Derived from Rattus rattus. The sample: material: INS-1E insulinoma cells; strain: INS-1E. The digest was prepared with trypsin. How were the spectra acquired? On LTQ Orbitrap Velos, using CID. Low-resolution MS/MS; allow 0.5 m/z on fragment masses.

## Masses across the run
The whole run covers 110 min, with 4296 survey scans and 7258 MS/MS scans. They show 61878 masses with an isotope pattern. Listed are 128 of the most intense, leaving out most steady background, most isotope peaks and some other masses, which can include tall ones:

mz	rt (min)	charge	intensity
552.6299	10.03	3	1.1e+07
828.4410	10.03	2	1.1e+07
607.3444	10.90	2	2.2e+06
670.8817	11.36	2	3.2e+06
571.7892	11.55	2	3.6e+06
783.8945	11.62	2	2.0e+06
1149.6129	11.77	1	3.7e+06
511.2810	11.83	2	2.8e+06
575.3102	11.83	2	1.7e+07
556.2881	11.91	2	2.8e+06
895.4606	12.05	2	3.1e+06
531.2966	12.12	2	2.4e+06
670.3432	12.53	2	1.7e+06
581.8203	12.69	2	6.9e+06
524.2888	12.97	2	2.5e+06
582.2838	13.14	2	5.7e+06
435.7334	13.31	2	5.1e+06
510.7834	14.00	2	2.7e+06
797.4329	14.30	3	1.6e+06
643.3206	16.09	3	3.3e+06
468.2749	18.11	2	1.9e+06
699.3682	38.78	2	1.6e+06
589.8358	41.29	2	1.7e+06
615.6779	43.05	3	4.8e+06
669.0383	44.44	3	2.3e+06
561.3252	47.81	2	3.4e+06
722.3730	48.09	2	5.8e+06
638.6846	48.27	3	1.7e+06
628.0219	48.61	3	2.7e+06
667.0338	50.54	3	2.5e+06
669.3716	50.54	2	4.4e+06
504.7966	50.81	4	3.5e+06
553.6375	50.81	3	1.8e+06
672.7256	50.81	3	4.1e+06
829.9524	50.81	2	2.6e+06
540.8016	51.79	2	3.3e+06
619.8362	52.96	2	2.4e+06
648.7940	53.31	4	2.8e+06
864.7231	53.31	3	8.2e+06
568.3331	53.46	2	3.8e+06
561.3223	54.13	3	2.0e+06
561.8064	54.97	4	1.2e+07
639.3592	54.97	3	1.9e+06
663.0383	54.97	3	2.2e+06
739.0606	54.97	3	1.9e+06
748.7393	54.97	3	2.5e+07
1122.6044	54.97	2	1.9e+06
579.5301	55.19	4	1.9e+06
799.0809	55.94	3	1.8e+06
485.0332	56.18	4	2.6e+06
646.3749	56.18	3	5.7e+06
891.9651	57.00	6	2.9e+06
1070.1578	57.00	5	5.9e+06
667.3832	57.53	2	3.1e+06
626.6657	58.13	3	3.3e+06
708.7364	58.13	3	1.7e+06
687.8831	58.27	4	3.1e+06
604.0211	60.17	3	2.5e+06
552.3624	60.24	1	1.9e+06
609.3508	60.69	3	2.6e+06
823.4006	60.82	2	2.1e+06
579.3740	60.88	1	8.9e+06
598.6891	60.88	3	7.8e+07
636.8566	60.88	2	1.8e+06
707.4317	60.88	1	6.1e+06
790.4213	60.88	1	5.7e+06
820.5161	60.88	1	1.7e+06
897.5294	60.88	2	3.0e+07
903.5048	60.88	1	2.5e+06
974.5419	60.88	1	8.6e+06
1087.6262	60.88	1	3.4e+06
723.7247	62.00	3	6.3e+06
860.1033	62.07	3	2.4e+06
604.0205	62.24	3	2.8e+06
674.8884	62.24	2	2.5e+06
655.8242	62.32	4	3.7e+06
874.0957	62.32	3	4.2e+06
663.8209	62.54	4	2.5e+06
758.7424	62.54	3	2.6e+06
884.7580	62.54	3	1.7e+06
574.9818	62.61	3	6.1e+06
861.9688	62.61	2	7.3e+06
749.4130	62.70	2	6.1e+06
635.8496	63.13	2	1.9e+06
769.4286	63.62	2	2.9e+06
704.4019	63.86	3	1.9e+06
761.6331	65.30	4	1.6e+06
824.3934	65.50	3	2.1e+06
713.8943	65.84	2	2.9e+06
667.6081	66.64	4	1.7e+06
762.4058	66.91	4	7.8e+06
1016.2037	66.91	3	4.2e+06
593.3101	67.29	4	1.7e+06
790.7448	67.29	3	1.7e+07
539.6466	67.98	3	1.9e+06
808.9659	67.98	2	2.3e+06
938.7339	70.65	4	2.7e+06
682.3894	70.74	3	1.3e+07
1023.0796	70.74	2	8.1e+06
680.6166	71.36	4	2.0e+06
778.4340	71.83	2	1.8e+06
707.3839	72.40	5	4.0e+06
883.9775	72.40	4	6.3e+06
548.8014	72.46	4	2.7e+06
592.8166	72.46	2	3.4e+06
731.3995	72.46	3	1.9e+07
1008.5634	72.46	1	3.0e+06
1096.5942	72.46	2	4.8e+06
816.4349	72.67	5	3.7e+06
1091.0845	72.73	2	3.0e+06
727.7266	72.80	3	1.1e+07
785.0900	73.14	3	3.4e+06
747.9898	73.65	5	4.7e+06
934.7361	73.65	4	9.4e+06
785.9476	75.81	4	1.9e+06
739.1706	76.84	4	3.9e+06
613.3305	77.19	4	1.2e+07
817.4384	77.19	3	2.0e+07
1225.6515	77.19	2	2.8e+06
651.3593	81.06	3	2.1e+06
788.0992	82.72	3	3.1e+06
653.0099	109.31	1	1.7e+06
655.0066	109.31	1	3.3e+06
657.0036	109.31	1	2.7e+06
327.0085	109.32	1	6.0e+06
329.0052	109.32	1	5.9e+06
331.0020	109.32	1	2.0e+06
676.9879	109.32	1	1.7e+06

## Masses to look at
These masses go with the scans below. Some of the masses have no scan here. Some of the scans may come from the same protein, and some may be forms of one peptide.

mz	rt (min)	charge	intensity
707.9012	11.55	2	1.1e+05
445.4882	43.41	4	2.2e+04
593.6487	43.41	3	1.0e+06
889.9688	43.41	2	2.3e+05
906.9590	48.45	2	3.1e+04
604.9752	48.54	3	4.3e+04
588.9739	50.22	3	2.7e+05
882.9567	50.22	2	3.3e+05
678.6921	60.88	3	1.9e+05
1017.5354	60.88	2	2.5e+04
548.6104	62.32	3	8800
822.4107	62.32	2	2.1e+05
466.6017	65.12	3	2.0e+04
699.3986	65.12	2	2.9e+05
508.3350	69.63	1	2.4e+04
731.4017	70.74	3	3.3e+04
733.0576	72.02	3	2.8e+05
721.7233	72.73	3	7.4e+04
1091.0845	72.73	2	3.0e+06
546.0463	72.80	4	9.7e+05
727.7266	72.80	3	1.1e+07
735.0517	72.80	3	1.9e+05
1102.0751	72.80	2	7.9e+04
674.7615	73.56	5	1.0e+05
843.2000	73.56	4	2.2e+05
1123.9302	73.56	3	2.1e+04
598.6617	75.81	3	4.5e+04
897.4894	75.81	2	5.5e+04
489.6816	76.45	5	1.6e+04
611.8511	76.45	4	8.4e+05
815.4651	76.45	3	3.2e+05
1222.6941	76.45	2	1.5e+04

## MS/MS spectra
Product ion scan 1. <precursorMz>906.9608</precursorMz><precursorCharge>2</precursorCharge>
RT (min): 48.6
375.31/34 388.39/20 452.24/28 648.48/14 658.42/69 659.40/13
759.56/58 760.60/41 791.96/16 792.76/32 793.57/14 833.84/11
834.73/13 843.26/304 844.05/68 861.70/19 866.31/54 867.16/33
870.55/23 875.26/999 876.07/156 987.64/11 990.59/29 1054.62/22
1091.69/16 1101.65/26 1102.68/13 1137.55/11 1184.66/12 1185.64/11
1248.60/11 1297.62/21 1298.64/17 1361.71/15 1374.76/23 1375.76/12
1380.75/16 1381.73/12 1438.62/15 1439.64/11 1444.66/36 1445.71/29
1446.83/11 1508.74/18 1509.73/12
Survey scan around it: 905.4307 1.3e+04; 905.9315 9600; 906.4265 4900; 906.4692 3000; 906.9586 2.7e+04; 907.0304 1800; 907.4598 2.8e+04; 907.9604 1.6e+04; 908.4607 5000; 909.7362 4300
Best match: (+304.21)-M(+15.99)LM(+15.99)NVETPADVTR [90%]
Fragment annotation: y3 (375.31), b1 (452.24), y6 (658.42), y6 isotope (659.40), y7 (759.56), y8-H2O (870.55), b6 (1054.62), y10 (1101.65), y10 isotope (1102.68)

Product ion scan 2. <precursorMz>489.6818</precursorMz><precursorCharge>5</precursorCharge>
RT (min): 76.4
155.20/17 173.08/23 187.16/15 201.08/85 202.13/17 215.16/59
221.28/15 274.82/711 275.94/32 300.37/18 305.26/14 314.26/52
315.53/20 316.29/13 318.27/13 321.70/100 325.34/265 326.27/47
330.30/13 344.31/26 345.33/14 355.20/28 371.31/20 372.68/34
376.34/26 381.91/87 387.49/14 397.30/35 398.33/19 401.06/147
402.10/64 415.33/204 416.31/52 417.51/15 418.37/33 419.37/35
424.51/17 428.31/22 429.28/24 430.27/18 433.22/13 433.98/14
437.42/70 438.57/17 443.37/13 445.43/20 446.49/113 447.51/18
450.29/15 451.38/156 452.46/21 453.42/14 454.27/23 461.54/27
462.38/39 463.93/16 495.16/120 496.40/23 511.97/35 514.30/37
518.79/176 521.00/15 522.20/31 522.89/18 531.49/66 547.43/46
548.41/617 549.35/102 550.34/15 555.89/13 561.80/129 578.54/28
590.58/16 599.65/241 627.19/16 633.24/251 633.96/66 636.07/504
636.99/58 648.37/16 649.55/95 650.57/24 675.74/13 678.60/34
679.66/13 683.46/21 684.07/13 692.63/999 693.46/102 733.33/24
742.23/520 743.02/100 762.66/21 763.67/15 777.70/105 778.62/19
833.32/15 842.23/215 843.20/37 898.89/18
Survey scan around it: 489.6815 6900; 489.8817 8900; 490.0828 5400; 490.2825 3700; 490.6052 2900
Best match: (+304.21)-GLEHVTVDDLVAEITPK(+304.21) [99%]
Fragment annotation: y2++ (274.82), y3++ (325.34), y4++ (381.91), y5++ (446.49), y1 (451.38), y1 isotope (452.46), y2 (548.41), y2 isotope (549.35), b8++ (578.54), b9++ (636.07), y3 (649.55), y3 isotope (650.57), b10++ (692.63), b11++ (742.23), y4 (762.66), b12++ (777.70), b13++ (842.23)

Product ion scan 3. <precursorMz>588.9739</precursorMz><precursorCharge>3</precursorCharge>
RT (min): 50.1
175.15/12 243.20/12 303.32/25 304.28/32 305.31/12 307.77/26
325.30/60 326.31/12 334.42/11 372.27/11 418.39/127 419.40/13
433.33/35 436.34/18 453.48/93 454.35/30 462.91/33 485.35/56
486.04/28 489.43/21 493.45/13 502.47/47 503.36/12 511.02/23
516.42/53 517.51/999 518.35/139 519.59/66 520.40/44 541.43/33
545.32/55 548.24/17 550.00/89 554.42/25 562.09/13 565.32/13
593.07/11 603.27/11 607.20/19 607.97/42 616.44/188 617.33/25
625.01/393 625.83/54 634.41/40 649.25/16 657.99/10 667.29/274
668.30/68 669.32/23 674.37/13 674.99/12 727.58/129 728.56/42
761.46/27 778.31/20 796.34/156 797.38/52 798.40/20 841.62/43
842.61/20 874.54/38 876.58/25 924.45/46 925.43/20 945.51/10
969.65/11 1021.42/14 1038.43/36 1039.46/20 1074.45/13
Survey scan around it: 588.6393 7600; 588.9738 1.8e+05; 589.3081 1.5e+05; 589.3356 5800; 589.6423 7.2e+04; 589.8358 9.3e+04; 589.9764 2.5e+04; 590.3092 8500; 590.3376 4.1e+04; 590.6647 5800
Best match: (+304.21)-LVPLNQESM(+15.99)EER [99%]
Fragment annotation: y2 (304.28), b1 (418.39), b1 isotope (419.40), y3 (433.33), y7++ (462.91), b6++ (485.35), a2 (489.43), b2 (517.51), b2 isotope (518.35), b7++ (550.00), y10++ (625.01), y5 (667.29), y5 isotope (668.30), b4 (727.58), b4 isotope (728.56), y6 (796.34), y6 isotope (797.38), b5 (841.62), b5 isotope (842.61), y7 (924.45), y7 isotope (925.43), b6 (969.65), y8 (1038.43), y8 isotope (1039.46)

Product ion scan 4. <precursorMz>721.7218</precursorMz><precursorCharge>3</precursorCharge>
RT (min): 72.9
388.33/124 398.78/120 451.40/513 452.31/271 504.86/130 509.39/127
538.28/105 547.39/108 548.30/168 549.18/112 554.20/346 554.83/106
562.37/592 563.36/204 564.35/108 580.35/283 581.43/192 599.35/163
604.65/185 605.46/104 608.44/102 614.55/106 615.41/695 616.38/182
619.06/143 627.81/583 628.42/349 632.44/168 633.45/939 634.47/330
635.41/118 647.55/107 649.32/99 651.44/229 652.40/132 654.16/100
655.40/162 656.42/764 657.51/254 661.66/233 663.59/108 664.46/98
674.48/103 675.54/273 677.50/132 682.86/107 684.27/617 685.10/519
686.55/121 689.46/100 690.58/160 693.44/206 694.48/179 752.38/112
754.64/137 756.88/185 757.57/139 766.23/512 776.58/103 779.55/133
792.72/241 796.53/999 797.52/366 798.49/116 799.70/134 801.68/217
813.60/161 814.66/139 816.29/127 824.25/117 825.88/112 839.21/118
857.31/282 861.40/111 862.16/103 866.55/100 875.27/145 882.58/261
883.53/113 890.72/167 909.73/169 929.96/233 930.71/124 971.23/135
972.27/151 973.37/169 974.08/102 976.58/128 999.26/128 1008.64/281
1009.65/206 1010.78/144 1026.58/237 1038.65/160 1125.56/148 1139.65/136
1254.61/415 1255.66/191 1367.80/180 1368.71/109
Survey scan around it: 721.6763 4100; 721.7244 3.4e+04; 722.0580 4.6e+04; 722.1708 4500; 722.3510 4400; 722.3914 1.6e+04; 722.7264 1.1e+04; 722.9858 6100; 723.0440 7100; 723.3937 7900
Best match: unassigned

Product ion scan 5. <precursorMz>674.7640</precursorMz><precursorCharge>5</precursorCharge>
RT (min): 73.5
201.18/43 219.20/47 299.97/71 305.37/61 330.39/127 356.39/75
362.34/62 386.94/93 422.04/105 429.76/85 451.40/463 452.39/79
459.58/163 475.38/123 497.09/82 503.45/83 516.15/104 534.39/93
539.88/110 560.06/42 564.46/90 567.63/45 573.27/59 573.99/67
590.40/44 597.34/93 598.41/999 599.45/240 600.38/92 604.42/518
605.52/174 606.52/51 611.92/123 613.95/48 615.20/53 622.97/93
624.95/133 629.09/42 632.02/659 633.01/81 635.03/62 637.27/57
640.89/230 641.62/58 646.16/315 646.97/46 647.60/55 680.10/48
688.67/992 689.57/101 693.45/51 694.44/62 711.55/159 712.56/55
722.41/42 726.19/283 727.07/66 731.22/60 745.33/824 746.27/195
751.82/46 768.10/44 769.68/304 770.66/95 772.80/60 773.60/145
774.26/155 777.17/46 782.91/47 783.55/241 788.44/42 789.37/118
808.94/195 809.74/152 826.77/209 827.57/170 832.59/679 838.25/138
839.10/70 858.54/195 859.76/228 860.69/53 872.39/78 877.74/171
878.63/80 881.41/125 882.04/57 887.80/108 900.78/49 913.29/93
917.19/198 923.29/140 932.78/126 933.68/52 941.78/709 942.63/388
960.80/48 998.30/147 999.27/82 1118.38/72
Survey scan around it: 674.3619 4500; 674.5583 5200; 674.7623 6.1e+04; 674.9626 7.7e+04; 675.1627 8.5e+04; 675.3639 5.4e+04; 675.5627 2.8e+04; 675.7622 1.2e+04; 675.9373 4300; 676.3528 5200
Best match: (+304.21)-GLEPEK(+304.21)IIGATDSC(+57.02)GDLM(+15.99)FLM(+15.99)K(+304.21) [99%]
Fragment annotation: b1 (362.34), y4++ (429.76), y1 (451.40), y1 isotope (452.39), b2 (475.38), y5++ (503.45), y2 (598.41), y2 isotope (599.45), b3 (604.42), b3 isotope (605.52), b6++ (632.02), y8++ (646.16), b7++ (688.67), y3-H2O (693.45), y3-NH3 (694.44), y3 (711.55), y3 isotope (712.56), y9++ (726.19), b8++ (745.33), y10++ (769.68), b9++ (773.60), b10++ (808.94), y4 (858.54), b11++ (859.76), y12++ (877.74), y13++ (913.29), b12++ (917.19), y14++ (941.78), b13++ (960.80), y15++ (998.30)

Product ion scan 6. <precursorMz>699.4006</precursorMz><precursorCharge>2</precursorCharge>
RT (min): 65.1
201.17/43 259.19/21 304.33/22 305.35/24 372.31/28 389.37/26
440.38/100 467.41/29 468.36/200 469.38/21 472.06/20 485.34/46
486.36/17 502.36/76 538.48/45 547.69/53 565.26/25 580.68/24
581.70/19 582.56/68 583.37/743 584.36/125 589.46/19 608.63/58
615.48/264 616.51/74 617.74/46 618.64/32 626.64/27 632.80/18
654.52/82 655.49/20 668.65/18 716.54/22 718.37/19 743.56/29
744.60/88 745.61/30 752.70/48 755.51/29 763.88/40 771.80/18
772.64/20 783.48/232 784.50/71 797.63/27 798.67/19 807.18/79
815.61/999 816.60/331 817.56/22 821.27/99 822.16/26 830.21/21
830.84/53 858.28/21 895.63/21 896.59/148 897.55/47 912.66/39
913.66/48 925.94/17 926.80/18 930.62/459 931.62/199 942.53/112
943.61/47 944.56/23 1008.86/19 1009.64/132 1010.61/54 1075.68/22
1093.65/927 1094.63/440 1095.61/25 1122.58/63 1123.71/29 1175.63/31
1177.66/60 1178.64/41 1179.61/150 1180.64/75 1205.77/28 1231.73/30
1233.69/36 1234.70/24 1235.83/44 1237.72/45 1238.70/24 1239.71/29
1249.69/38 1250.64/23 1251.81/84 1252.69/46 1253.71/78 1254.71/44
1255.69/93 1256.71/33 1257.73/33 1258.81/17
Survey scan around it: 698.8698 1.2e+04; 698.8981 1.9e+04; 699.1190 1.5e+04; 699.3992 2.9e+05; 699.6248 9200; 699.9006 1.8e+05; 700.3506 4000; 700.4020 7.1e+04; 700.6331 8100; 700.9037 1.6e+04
Best match: (+304.21)-YDAEILLTR [99%]
Fragment annotation: y2-NH3 (259.19), y3-NH3 (372.31), y3 (389.37), a1 (440.38), b1 (468.36), b1 isotope (469.38), y4 (502.36), b2 (583.37), b2 isotope (584.36), y5 (615.48), y5 isotope (616.51), b3 (654.52), b3 isotope (655.49), y6 (744.60), y6 isotope (745.61), a4 (755.51), b4 (783.48), b4 isotope (784.50), y7-H2O (797.63), y7 (815.61), y7 isotope (816.60), b5 (896.59), b5 isotope (897.55), y8-H2O (912.66), y8-NH3 (913.66), y8 (930.62), y8 isotope (931.62), b6 (1009.64), b6 isotope (1010.61), b8-H2O (1205.77)

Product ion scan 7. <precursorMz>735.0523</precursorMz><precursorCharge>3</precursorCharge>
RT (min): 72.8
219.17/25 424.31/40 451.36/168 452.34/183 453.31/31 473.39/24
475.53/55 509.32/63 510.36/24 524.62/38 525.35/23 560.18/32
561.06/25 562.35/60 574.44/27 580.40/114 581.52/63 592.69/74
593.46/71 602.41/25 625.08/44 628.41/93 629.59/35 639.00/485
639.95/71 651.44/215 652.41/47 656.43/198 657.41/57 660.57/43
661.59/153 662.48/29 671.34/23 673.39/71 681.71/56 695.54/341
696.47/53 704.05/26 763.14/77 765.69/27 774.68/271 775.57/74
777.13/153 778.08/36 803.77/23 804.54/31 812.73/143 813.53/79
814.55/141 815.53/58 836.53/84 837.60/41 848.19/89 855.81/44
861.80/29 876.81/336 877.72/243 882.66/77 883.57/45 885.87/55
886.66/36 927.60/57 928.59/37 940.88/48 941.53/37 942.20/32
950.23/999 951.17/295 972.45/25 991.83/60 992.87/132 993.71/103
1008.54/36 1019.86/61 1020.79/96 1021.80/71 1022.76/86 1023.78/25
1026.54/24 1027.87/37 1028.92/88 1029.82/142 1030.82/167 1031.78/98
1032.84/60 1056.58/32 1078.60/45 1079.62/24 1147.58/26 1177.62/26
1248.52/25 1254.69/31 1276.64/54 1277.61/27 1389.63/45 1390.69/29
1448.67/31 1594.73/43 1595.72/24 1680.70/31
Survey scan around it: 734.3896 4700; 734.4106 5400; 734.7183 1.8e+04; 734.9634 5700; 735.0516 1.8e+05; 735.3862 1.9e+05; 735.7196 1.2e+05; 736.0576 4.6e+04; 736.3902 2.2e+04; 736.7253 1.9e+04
Best match: (+304.21)-FGFPEGSVELYAEK(+304.21) with a sodium ion in place of a proton (+21.982 Da); the site is not settled [90%]
Fragment annotation: a1 (424.31), y1 (451.36), b1 (452.34), b1 isotope (453.31), b2 (509.32), b2 isotope (510.36), y2-H2O (562.35), y2 (580.40), a3 (628.41), b9++ (639.00), y3 (651.44), b3 (656.43), b3 isotope (657.41), y9++ (661.59), b10++ (695.54), y11++ (774.68), b11++ (777.13), b12++ (812.73), y4 (814.55), y4 isotope (815.53), y12++ (848.19), y13++ or b13++ (876.81), y5 (927.60), y5 isotope (928.59), b7-H2O (1008.54), b7 (1026.54), y6 (1078.60), y6 isotope (1079.62), y7 (1177.62), b9 (1276.64), b9 isotope (1277.61)

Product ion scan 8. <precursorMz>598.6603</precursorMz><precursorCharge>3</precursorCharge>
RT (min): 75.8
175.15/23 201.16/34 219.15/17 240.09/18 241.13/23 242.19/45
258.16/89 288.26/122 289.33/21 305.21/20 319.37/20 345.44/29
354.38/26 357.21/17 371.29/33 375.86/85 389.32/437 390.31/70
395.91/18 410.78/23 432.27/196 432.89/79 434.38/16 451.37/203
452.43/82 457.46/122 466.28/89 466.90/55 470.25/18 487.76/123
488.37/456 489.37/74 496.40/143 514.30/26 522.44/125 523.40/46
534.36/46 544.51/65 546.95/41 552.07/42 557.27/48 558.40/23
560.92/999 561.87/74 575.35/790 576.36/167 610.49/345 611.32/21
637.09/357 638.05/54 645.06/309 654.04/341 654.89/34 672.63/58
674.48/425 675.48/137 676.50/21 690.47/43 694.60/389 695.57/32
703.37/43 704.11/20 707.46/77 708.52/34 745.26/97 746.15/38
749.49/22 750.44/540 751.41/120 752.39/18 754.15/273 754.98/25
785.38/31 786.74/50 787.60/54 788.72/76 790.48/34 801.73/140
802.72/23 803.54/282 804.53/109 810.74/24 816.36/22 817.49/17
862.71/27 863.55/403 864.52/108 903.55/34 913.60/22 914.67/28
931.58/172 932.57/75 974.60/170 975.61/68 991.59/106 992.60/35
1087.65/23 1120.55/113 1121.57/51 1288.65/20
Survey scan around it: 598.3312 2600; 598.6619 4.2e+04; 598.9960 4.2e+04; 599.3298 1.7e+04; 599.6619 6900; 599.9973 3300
Best match: (+304.21)-GC(+57.02)DLLQEVSVTIR [99%]
Fragment annotation: y1 (175.15), y2 (288.26), y3-H2O (371.29), b4++ (375.86), y3 (389.32), y3 isotope (390.31), b5++ (432.27), y8-H2O++ (457.46), y8++ (466.28), y4 (488.37), y4 isotope (489.37), b6++ (496.40), b2 (522.44), b2 isotope (523.40), b7++ (560.92), y5 (575.35), y5 isotope (576.36), b8++ (610.49), y11++ (637.09), b9-H2O++ (645.06), b9++ (654.04), y6 (674.48), y6 isotope (675.48), b10-H2O++ (694.60), b4 (750.44), b4 isotope (751.41), b11++ (754.15), b12-H2O++ (801.73), y7 (803.54), y7 isotope (804.53), b5 (863.55), b5 isotope (864.52), y8-H2O (913.60), y8 (931.58), y8 isotope (932.57), b6 (991.59), b6 isotope (992.60), b7 (1120.55), b7 isotope (1121.57)

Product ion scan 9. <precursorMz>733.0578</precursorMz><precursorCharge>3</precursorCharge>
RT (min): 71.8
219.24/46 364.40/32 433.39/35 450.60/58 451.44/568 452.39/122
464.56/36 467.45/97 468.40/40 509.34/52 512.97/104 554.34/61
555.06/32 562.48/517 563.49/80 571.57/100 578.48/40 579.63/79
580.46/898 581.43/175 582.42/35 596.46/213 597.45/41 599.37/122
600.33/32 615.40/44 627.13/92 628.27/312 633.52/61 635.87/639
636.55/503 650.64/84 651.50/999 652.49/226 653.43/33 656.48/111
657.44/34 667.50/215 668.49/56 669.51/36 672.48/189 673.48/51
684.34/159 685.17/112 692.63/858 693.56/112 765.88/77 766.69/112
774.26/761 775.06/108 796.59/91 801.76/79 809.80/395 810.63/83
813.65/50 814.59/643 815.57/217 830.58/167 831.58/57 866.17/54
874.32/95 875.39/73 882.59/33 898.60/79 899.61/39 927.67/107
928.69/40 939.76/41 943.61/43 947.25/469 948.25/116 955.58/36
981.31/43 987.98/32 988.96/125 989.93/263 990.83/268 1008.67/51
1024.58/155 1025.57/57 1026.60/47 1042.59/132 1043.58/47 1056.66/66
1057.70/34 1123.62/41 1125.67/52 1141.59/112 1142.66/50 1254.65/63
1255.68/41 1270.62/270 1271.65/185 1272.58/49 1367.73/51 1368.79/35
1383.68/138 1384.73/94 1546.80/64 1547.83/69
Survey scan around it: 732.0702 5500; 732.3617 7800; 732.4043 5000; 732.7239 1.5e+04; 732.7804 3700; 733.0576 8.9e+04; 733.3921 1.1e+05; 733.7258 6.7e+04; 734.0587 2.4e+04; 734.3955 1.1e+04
Relative to scan 7, the neutral mass is about 5.98 Da lighter. The peaks in common include that scan's b2, b3, y1, y2, y3, y4 and y5. Moved by the same mass, divided by the ion's charge: that scan's b9 to 1270.62, b9++ to 635.87, b10++ to 692.63, b11++ to 774.26, b12++ to 809.80.
Best match: (+304.21)-FGFP(+15.99)EGSVELYAEK(+304.21) [70%]
Fragment annotation: y1-H2O (433.39), y1 (451.44), y5++ (464.56), b2 (509.34), b7-H2O++ (512.97), b8-H2O++ or y2-H2O (562.48), b8++ (571.57), y7++ (578.48), y2 (580.46), y2 isotope (581.43), b9-H2O++ (627.13), y3-H2O (633.52), b9++ (635.87), y9++ (650.64), y3 (651.50), y3 isotope (652.49), b3 (656.48), b3 isotope (657.44), b10++ (692.63), b11++ (774.26), y4-H2O (796.59), b12++ (809.80), y4 (814.59), y4 isotope (815.57), b13++ (874.32), b5 (898.60), b5 isotope (899.61), y5 (927.67), y5 isotope (928.69), b6 (955.58), b7-H2O (1024.58), b7-H2O isotope (1025.57), b7 (1042.59), b7 isotope (1043.58), y6 (1056.66), y6 isotope (1057.70), b8-H2O (1123.62), b8 (1141.59), b8 isotope (1142.66), b9 (1270.62), b9 isotope (1271.65), b10 (1383.68), b10 isotope (1384.73), b11 (1546.80), b11 isotope (1547.83)

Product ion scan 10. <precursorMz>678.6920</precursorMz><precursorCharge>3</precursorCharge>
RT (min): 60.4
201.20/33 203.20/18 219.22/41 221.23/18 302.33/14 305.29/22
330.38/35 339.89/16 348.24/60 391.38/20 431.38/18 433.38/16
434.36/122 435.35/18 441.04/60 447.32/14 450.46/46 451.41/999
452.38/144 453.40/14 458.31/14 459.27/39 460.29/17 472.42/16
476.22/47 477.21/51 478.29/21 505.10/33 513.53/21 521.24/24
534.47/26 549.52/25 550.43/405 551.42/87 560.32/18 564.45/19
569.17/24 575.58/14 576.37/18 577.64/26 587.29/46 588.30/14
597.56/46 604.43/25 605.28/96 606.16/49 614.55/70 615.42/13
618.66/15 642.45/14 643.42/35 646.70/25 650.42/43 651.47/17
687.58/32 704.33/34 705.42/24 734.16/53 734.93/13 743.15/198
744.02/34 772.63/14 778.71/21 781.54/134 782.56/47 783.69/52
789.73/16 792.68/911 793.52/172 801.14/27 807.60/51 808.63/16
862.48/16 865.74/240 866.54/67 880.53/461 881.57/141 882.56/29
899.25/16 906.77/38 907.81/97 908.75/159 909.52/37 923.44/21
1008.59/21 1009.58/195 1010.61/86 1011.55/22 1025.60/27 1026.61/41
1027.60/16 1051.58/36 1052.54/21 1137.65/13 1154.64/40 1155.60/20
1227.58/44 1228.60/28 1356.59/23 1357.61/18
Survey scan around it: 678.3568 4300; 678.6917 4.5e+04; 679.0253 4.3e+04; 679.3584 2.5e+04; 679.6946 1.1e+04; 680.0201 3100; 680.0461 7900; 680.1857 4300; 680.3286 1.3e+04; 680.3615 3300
Best match: (+304.21)-ESM(+15.99)LVEW(+31.99)EQVK(+304.21) [90%]
Fragment annotation: b1 (434.36), b1 isotope (435.35), y1 (451.41), y1 isotope (452.38), y5++ (513.53), y2 (550.43), y2 isotope (551.42), b7-H2O++ (605.28), b7++ (614.55), b3-H2O (650.42), b3-H2O isotope (651.47), b9++ (743.15), b4 (781.54), b4 isotope (782.56), b10++ (792.68), y10++ (801.14), y4 (807.60), y4 isotope (808.63), b5 (880.53), b5 isotope (881.57), y5-NH3 (1008.59), b6 (1009.58), b6 isotope (1010.61), y5 (1025.60), y6 (1154.64), y6 isotope (1155.60), b7 (1227.58), b7 isotope (1228.60)

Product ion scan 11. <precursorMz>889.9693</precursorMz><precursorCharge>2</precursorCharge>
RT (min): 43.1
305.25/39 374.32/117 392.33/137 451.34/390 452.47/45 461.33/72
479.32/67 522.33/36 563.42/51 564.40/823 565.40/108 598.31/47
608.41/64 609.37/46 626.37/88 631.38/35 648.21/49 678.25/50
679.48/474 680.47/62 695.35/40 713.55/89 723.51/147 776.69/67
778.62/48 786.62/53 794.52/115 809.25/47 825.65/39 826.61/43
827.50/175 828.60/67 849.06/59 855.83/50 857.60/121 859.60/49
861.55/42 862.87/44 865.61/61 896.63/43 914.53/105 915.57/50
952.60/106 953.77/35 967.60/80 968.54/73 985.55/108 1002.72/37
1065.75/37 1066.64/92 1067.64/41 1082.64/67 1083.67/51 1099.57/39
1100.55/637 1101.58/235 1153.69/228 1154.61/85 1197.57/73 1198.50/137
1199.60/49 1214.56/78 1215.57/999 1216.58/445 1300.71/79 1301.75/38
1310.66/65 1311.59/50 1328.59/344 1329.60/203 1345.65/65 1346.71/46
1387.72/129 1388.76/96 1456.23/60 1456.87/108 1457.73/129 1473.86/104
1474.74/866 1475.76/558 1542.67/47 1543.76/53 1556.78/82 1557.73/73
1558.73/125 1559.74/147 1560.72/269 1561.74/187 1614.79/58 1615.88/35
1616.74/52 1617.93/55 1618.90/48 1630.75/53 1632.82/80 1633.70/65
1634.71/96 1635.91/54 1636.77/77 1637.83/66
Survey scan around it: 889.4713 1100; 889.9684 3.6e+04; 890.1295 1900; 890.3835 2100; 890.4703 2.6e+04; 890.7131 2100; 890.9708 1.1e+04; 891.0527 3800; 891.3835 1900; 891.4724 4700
Best match: (+304.21)-SSFSNSADDIK(+304.21) [99%]
Fragment annotation: b1 (392.33), y1 or a2 (451.34), b2-H2O (461.33), b2 (479.32), y2 (564.40), y2 isotope (565.40), a3 (598.31), b3-H2O (608.41), b3 (626.37), y3 (679.48), y3 isotope (680.47), b4-H2O (695.35), b4 (713.55), y4 (794.52), b5 (827.50), b5 isotope (828.60), y5 (865.61), b6 (914.53), b6 isotope (915.57), y6 (952.60), y6 isotope (953.77), b7-H2O (967.60), b7 (985.55), y7 (1066.64), y7 isotope (1067.64), b8-H2O (1082.64), b8 (1100.55), b8 isotope (1101.58), y8 (1153.69), y8 isotope (1154.61), b9-H2O (1197.57), b9-NH3 (1198.50), b9-NH3 isotope (1199.60), b9 (1215.57), b9 isotope (1216.58), b10-H2O (1310.66), b10 (1328.59), b10 isotope (1329.60), y10 (1387.72), y10 isotope (1388.76)

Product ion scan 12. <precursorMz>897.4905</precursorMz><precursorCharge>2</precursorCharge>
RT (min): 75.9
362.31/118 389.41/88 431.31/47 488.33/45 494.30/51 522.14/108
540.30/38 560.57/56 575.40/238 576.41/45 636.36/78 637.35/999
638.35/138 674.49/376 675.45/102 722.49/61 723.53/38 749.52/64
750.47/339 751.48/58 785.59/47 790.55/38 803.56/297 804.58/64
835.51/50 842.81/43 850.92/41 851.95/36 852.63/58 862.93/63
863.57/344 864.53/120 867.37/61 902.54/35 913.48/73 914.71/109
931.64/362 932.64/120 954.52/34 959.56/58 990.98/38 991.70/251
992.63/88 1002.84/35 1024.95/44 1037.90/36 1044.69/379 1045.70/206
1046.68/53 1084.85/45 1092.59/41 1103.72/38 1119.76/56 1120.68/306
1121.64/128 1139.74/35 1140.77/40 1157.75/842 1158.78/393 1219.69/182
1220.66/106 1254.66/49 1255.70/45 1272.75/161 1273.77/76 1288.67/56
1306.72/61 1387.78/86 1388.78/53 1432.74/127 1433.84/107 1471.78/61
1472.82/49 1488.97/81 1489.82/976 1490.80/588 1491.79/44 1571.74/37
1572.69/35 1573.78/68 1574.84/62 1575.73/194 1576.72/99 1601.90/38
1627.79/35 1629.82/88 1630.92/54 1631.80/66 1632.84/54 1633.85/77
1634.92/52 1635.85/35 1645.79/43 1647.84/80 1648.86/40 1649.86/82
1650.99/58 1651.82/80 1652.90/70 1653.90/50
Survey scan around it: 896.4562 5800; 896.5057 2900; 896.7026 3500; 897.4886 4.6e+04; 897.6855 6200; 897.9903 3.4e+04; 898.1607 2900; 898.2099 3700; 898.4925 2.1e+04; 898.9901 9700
Same neutral mass as scan 8, at another charge and at about the same time. The peaks in common include scan 8's b6, b7, y3, y4, y5, y6, y7 and y8.
Best match: (+304.21)-GC(+57.02)DLLQEVSVTIR [99%]
Fragment annotation: b1 (362.31), y3 (389.41), y4 (488.33), a2 (494.30), y5 (575.40), y5 isotope (576.41), b3 (637.35), b3 isotope (638.35), y6 (674.49), y6 isotope (675.45), a4 (722.49), b4 (750.47), b4 isotope (751.48), y7-H2O (785.59), y7 (803.56), y7 isotope (804.58), a5 (835.51), b5 (863.57), b5 isotope (864.53), y8 (931.64), y8 isotope (932.64), b6 (991.70), b6 isotope (992.63), y9 (1044.69), y9 isotope (1045.70), a7 (1092.59), b7 (1120.68), b7 isotope (1121.64), y10-H2O (1139.74), y10-NH3 (1140.77), y10 (1157.75), y10 isotope (1158.78), b8 (1219.69), b8 isotope (1220.66), y11 (1272.75), y11 isotope (1273.77), b9-H2O (1288.67), b9 (1306.72), b10-H2O (1387.78), y12 (1432.74), y12 isotope (1433.84), b11-H2O (1488.97), b11-NH3 (1489.82), b11-NH3 isotope (1490.80), b12-H2O (1601.90)

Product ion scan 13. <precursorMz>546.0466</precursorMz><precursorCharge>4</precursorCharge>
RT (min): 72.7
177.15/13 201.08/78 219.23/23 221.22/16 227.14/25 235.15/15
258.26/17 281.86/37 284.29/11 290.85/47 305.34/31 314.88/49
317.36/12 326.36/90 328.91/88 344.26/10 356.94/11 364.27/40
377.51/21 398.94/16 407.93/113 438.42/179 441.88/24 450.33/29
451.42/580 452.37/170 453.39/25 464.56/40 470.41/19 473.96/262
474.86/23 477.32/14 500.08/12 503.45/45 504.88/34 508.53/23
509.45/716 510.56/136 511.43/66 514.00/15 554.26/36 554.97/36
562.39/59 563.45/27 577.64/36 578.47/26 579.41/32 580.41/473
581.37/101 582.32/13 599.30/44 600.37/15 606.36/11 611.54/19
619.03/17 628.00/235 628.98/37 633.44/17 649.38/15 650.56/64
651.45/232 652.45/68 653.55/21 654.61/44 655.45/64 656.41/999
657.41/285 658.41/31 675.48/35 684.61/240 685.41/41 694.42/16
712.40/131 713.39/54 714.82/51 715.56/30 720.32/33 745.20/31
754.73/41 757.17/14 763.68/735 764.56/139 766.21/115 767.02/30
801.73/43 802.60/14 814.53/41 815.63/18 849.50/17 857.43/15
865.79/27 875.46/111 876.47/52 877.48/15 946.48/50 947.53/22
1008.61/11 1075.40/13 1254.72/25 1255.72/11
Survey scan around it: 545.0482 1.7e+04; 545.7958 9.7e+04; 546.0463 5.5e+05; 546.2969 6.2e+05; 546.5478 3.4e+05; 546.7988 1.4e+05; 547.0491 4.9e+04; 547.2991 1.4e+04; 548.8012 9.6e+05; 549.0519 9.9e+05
Relative to scan 7, this peptide measures about 21.98 Da lighter. The peaks in common include scan 7's b2, b3, y1, y2, y3 and y4. Shifted by that mass, divided by the ion's charge: scan 7's b9 to 1254.72, b9++ to 628.00, b10++ to 684.61, b11++ to 766.21, y9++ to 650.56.
Best match: (+304.21)-FGFPEGSVELYAEK(+304.21) [99%]
Fragment annotation: y2++ (290.85), y3++ (326.36), b3++ (328.91), y4++ (407.93), y1 (451.42), b2 (509.45), b2 isotope (510.56), y2-H2O (562.39), y2 (580.41), y2 isotope (581.37), b9++ (628.00), y9++ (650.56), y3 (651.45), y3 isotope (652.45), b3 (656.41), b3 isotope (657.41), b10++ (684.61), y11++ (763.68), b11++ (766.21), y4 (814.53), y4 isotope (815.63), b9 (1254.72), b9 isotope (1255.72)

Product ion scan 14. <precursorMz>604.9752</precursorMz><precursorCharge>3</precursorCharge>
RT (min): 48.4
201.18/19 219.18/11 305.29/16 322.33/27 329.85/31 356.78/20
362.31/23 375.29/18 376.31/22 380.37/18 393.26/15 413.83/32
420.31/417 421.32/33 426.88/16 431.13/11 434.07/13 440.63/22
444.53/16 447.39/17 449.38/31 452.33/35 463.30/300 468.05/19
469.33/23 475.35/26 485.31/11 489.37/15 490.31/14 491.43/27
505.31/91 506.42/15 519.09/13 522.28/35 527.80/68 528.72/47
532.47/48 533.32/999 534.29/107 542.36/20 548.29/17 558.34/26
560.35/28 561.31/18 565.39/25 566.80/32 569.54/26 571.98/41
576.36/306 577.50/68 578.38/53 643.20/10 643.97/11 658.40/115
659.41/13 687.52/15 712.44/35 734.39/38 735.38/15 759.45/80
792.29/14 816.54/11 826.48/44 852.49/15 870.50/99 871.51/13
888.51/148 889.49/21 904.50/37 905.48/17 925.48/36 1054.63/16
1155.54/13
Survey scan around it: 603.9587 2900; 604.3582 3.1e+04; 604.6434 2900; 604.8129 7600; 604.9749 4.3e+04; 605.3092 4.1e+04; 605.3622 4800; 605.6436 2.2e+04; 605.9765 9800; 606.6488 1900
Same neutral mass as scan 1, at another charge and at about the same time. Recurring here: that scan's b1, y6 and y7.
Best match: (+304.21)-M(+15.99)LM(+15.99)NVETPADVTR [90%]
Fragment annotation: y6++ (329.85), b1 (452.33), b5++ (463.30), b6++ (527.80), b2 (565.39), y6 (658.40), y6 isotope (659.41), b3 (712.44), y7 (759.45), b4 (826.48), y8-H2O (870.50), y8-H2O isotope (871.51), y8 (888.51), y8 isotope (889.49), b5 (925.48)

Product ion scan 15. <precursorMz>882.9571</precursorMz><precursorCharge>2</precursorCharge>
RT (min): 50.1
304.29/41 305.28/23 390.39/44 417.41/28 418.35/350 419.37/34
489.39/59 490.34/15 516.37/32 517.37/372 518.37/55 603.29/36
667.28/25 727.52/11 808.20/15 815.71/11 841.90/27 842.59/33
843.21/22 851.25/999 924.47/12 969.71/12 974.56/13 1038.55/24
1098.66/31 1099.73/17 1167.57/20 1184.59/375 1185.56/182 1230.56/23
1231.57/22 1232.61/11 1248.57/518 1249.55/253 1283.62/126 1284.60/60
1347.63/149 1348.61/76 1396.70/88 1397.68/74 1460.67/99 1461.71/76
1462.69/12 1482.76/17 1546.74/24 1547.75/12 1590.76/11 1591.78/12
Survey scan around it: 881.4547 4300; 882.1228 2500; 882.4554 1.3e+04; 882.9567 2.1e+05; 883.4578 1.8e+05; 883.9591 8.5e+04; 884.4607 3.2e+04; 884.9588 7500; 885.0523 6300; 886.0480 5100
Same neutral mass as scan 3, in a different charge state and at about the same time. Recurring here: scan 3's b1, b2, b4, b6, y2, y5 and y8.
Best match: (+304.21)-LVPLNQESM(+15.99)EER [99%]
Fragment annotation: y2 (304.29), a1 (390.39), b1 (418.35), b1 isotope (419.37), a2 (489.39), b2 (517.37), b2 isotope (518.37), y5 (667.28), b4 (727.52), b6 (969.71), y8 (1038.55), b7 (1098.66), b7 isotope (1099.73), b8-H2O (1167.57), y10-H2O (1230.56), y10 (1248.57), y10 isotope (1249.55), y11 (1347.63), y11 isotope (1348.61), b11 (1590.76), b11 isotope (1591.78)

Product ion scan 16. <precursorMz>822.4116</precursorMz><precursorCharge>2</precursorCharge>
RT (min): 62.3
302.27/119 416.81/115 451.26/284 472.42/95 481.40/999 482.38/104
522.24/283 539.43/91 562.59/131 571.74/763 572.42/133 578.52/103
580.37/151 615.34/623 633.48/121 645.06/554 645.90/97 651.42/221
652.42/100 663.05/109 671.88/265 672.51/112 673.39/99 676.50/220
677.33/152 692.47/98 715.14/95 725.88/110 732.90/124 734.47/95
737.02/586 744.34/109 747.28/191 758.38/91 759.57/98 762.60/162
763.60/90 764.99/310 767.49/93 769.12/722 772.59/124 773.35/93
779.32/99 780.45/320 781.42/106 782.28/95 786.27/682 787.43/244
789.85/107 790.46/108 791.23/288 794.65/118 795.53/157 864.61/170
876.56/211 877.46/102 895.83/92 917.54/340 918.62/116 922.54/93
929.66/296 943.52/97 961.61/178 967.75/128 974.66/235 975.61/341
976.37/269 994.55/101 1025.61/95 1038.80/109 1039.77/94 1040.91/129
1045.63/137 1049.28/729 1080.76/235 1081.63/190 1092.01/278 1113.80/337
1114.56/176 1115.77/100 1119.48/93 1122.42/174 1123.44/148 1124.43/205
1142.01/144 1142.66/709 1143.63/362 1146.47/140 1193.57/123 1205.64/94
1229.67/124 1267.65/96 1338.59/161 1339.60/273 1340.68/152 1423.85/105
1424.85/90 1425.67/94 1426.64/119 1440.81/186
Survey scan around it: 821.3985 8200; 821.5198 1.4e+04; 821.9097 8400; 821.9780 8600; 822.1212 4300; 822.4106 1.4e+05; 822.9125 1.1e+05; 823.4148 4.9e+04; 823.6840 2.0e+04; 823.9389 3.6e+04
Best match: (+304.21)-C(+57.02)LAMDVQAFER [90%]
Fragment annotation: y3 (451.26), y4 (522.24), b2 (578.52), b4 (780.45), b4 isotope (781.42), y7 (864.61), b6 (994.55), b8 (1193.57)

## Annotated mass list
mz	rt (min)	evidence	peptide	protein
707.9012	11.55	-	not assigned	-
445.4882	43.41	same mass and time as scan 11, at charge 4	(+304.21)-SSFSNSADDIK(+304.21)	Cbx5
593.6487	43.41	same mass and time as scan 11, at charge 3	(+304.21)-SSFSNSADDIK(+304.21)	Cbx5
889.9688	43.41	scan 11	(+304.21)-SSFSNSADDIK(+304.21)	Cbx5
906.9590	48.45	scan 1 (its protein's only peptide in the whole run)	(+304.21)-M(+15.99)LM(+15.99)NVETPADVTR	Riox2 (rests on one peptide)
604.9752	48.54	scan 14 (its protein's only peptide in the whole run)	(+304.21)-M(+15.99)LM(+15.99)NVETPADVTR	Riox2 (rests on one peptide)
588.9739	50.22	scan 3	(+304.21)-LVPLNQESM(+15.99)EER	Nup93
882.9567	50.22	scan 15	(+304.21)-LVPLNQESM(+15.99)EER	Nup93
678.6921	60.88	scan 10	(+304.21)-ESM(+15.99)LVEW(+31.99)EQVK(+304.21)	Nup93
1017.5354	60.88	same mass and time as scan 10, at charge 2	(+304.21)-ESM(+15.99)LVEW(+31.99)EQVK(+304.21)	Nup93
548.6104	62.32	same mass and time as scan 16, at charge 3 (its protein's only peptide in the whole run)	(+304.21)-C(+57.02)LAMDVQAFER	Prkar2b (rests on one peptide)
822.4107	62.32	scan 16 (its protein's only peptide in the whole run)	(+304.21)-C(+57.02)LAMDVQAFER	Prkar2b (rests on one peptide)
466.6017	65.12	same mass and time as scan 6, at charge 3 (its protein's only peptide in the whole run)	(+304.21)-YDAEILLTR	Clcc1 (rests on one peptide)
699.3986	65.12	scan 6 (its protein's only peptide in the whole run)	(+304.21)-YDAEILLTR	Clcc1 (rests on one peptide)
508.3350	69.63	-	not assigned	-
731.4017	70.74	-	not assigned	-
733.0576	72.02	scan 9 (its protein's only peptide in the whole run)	(+304.21)-FGFP(+15.99)EGSVELYAEK(+304.21) (uncertain)	Rps3, if the peptide is right (rests on one peptide)
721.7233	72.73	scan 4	not assigned	-
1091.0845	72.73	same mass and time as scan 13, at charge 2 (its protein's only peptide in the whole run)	(+304.21)-FGFPEGSVELYAEK(+304.21)	Rps3 (rests on one peptide)
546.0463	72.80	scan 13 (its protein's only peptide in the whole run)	(+304.21)-FGFPEGSVELYAEK(+304.21)	Rps3 (rests on one peptide)
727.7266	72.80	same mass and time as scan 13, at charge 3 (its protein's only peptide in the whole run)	(+304.21)-FGFPEGSVELYAEK(+304.21)	Rps3 (rests on one peptide)
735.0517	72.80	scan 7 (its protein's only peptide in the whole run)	(+304.21)-FGFPEGSVELYAEK(+304.21) + a sodium ion in place of a proton (+21.982 Da) (site open)	Rps3 (rests on one peptide)
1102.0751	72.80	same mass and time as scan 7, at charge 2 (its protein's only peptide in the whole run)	(+304.21)-FGFPEGSVELYAEK(+304.21) with a sodium ion in place of a proton (+21.982 Da) (unlocalised)	Rps3 (rests on one peptide)
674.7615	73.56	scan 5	(+304.21)-GLEPEK(+304.21)IIGATDSC(+57.02)GDLM(+15.99)FLM(+15.99)K(+304.21)	Cbx5
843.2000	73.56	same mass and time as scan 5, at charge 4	(+304.21)-GLEPEK(+304.21)IIGATDSC(+57.02)GDLM(+15.99)FLM(+15.99)K(+304.21)	Cbx5
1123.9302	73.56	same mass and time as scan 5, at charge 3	(+304.21)-GLEPEK(+304.21)IIGATDSC(+57.02)GDLM(+15.99)FLM(+15.99)K(+304.21)	Cbx5
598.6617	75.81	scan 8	(+304.21)-GC(+57.02)DLLQEVSVTIR	Birc6
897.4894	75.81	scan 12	(+304.21)-GC(+57.02)DLLQEVSVTIR	Birc6
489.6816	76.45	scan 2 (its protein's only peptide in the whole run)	(+304.21)-GLEHVTVDDLVAEITPK(+304.21)	Eny2 (rests on one peptide)
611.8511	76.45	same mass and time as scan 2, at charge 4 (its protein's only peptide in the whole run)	(+304.21)-GLEHVTVDDLVAEITPK(+304.21)	Eny2 (rests on one peptide)
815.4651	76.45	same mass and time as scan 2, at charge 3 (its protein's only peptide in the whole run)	(+304.21)-GLEHVTVDDLVAEITPK(+304.21)	Eny2 (rests on one peptide)
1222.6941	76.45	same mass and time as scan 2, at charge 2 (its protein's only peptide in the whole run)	(+304.21)-GLEHVTVDDLVAEITPK(+304.21)	Eny2 (rests on one peptide)

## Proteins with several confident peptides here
- Scans 3, 10 and 15: 2 peptides of Nuclear pore complex protein Nup93 (Nup93, Q66HC5, Rattus norvegicus). These scans cover residues 131-141 and 719-730 of its 819 residues.
- Scans 5 and 11: 2 peptides of Cbx5 protein (Cbx5, B2RYU7, Rattus norvegicus). These scans cover residues 92-102 and 120-141 of its 191 residues.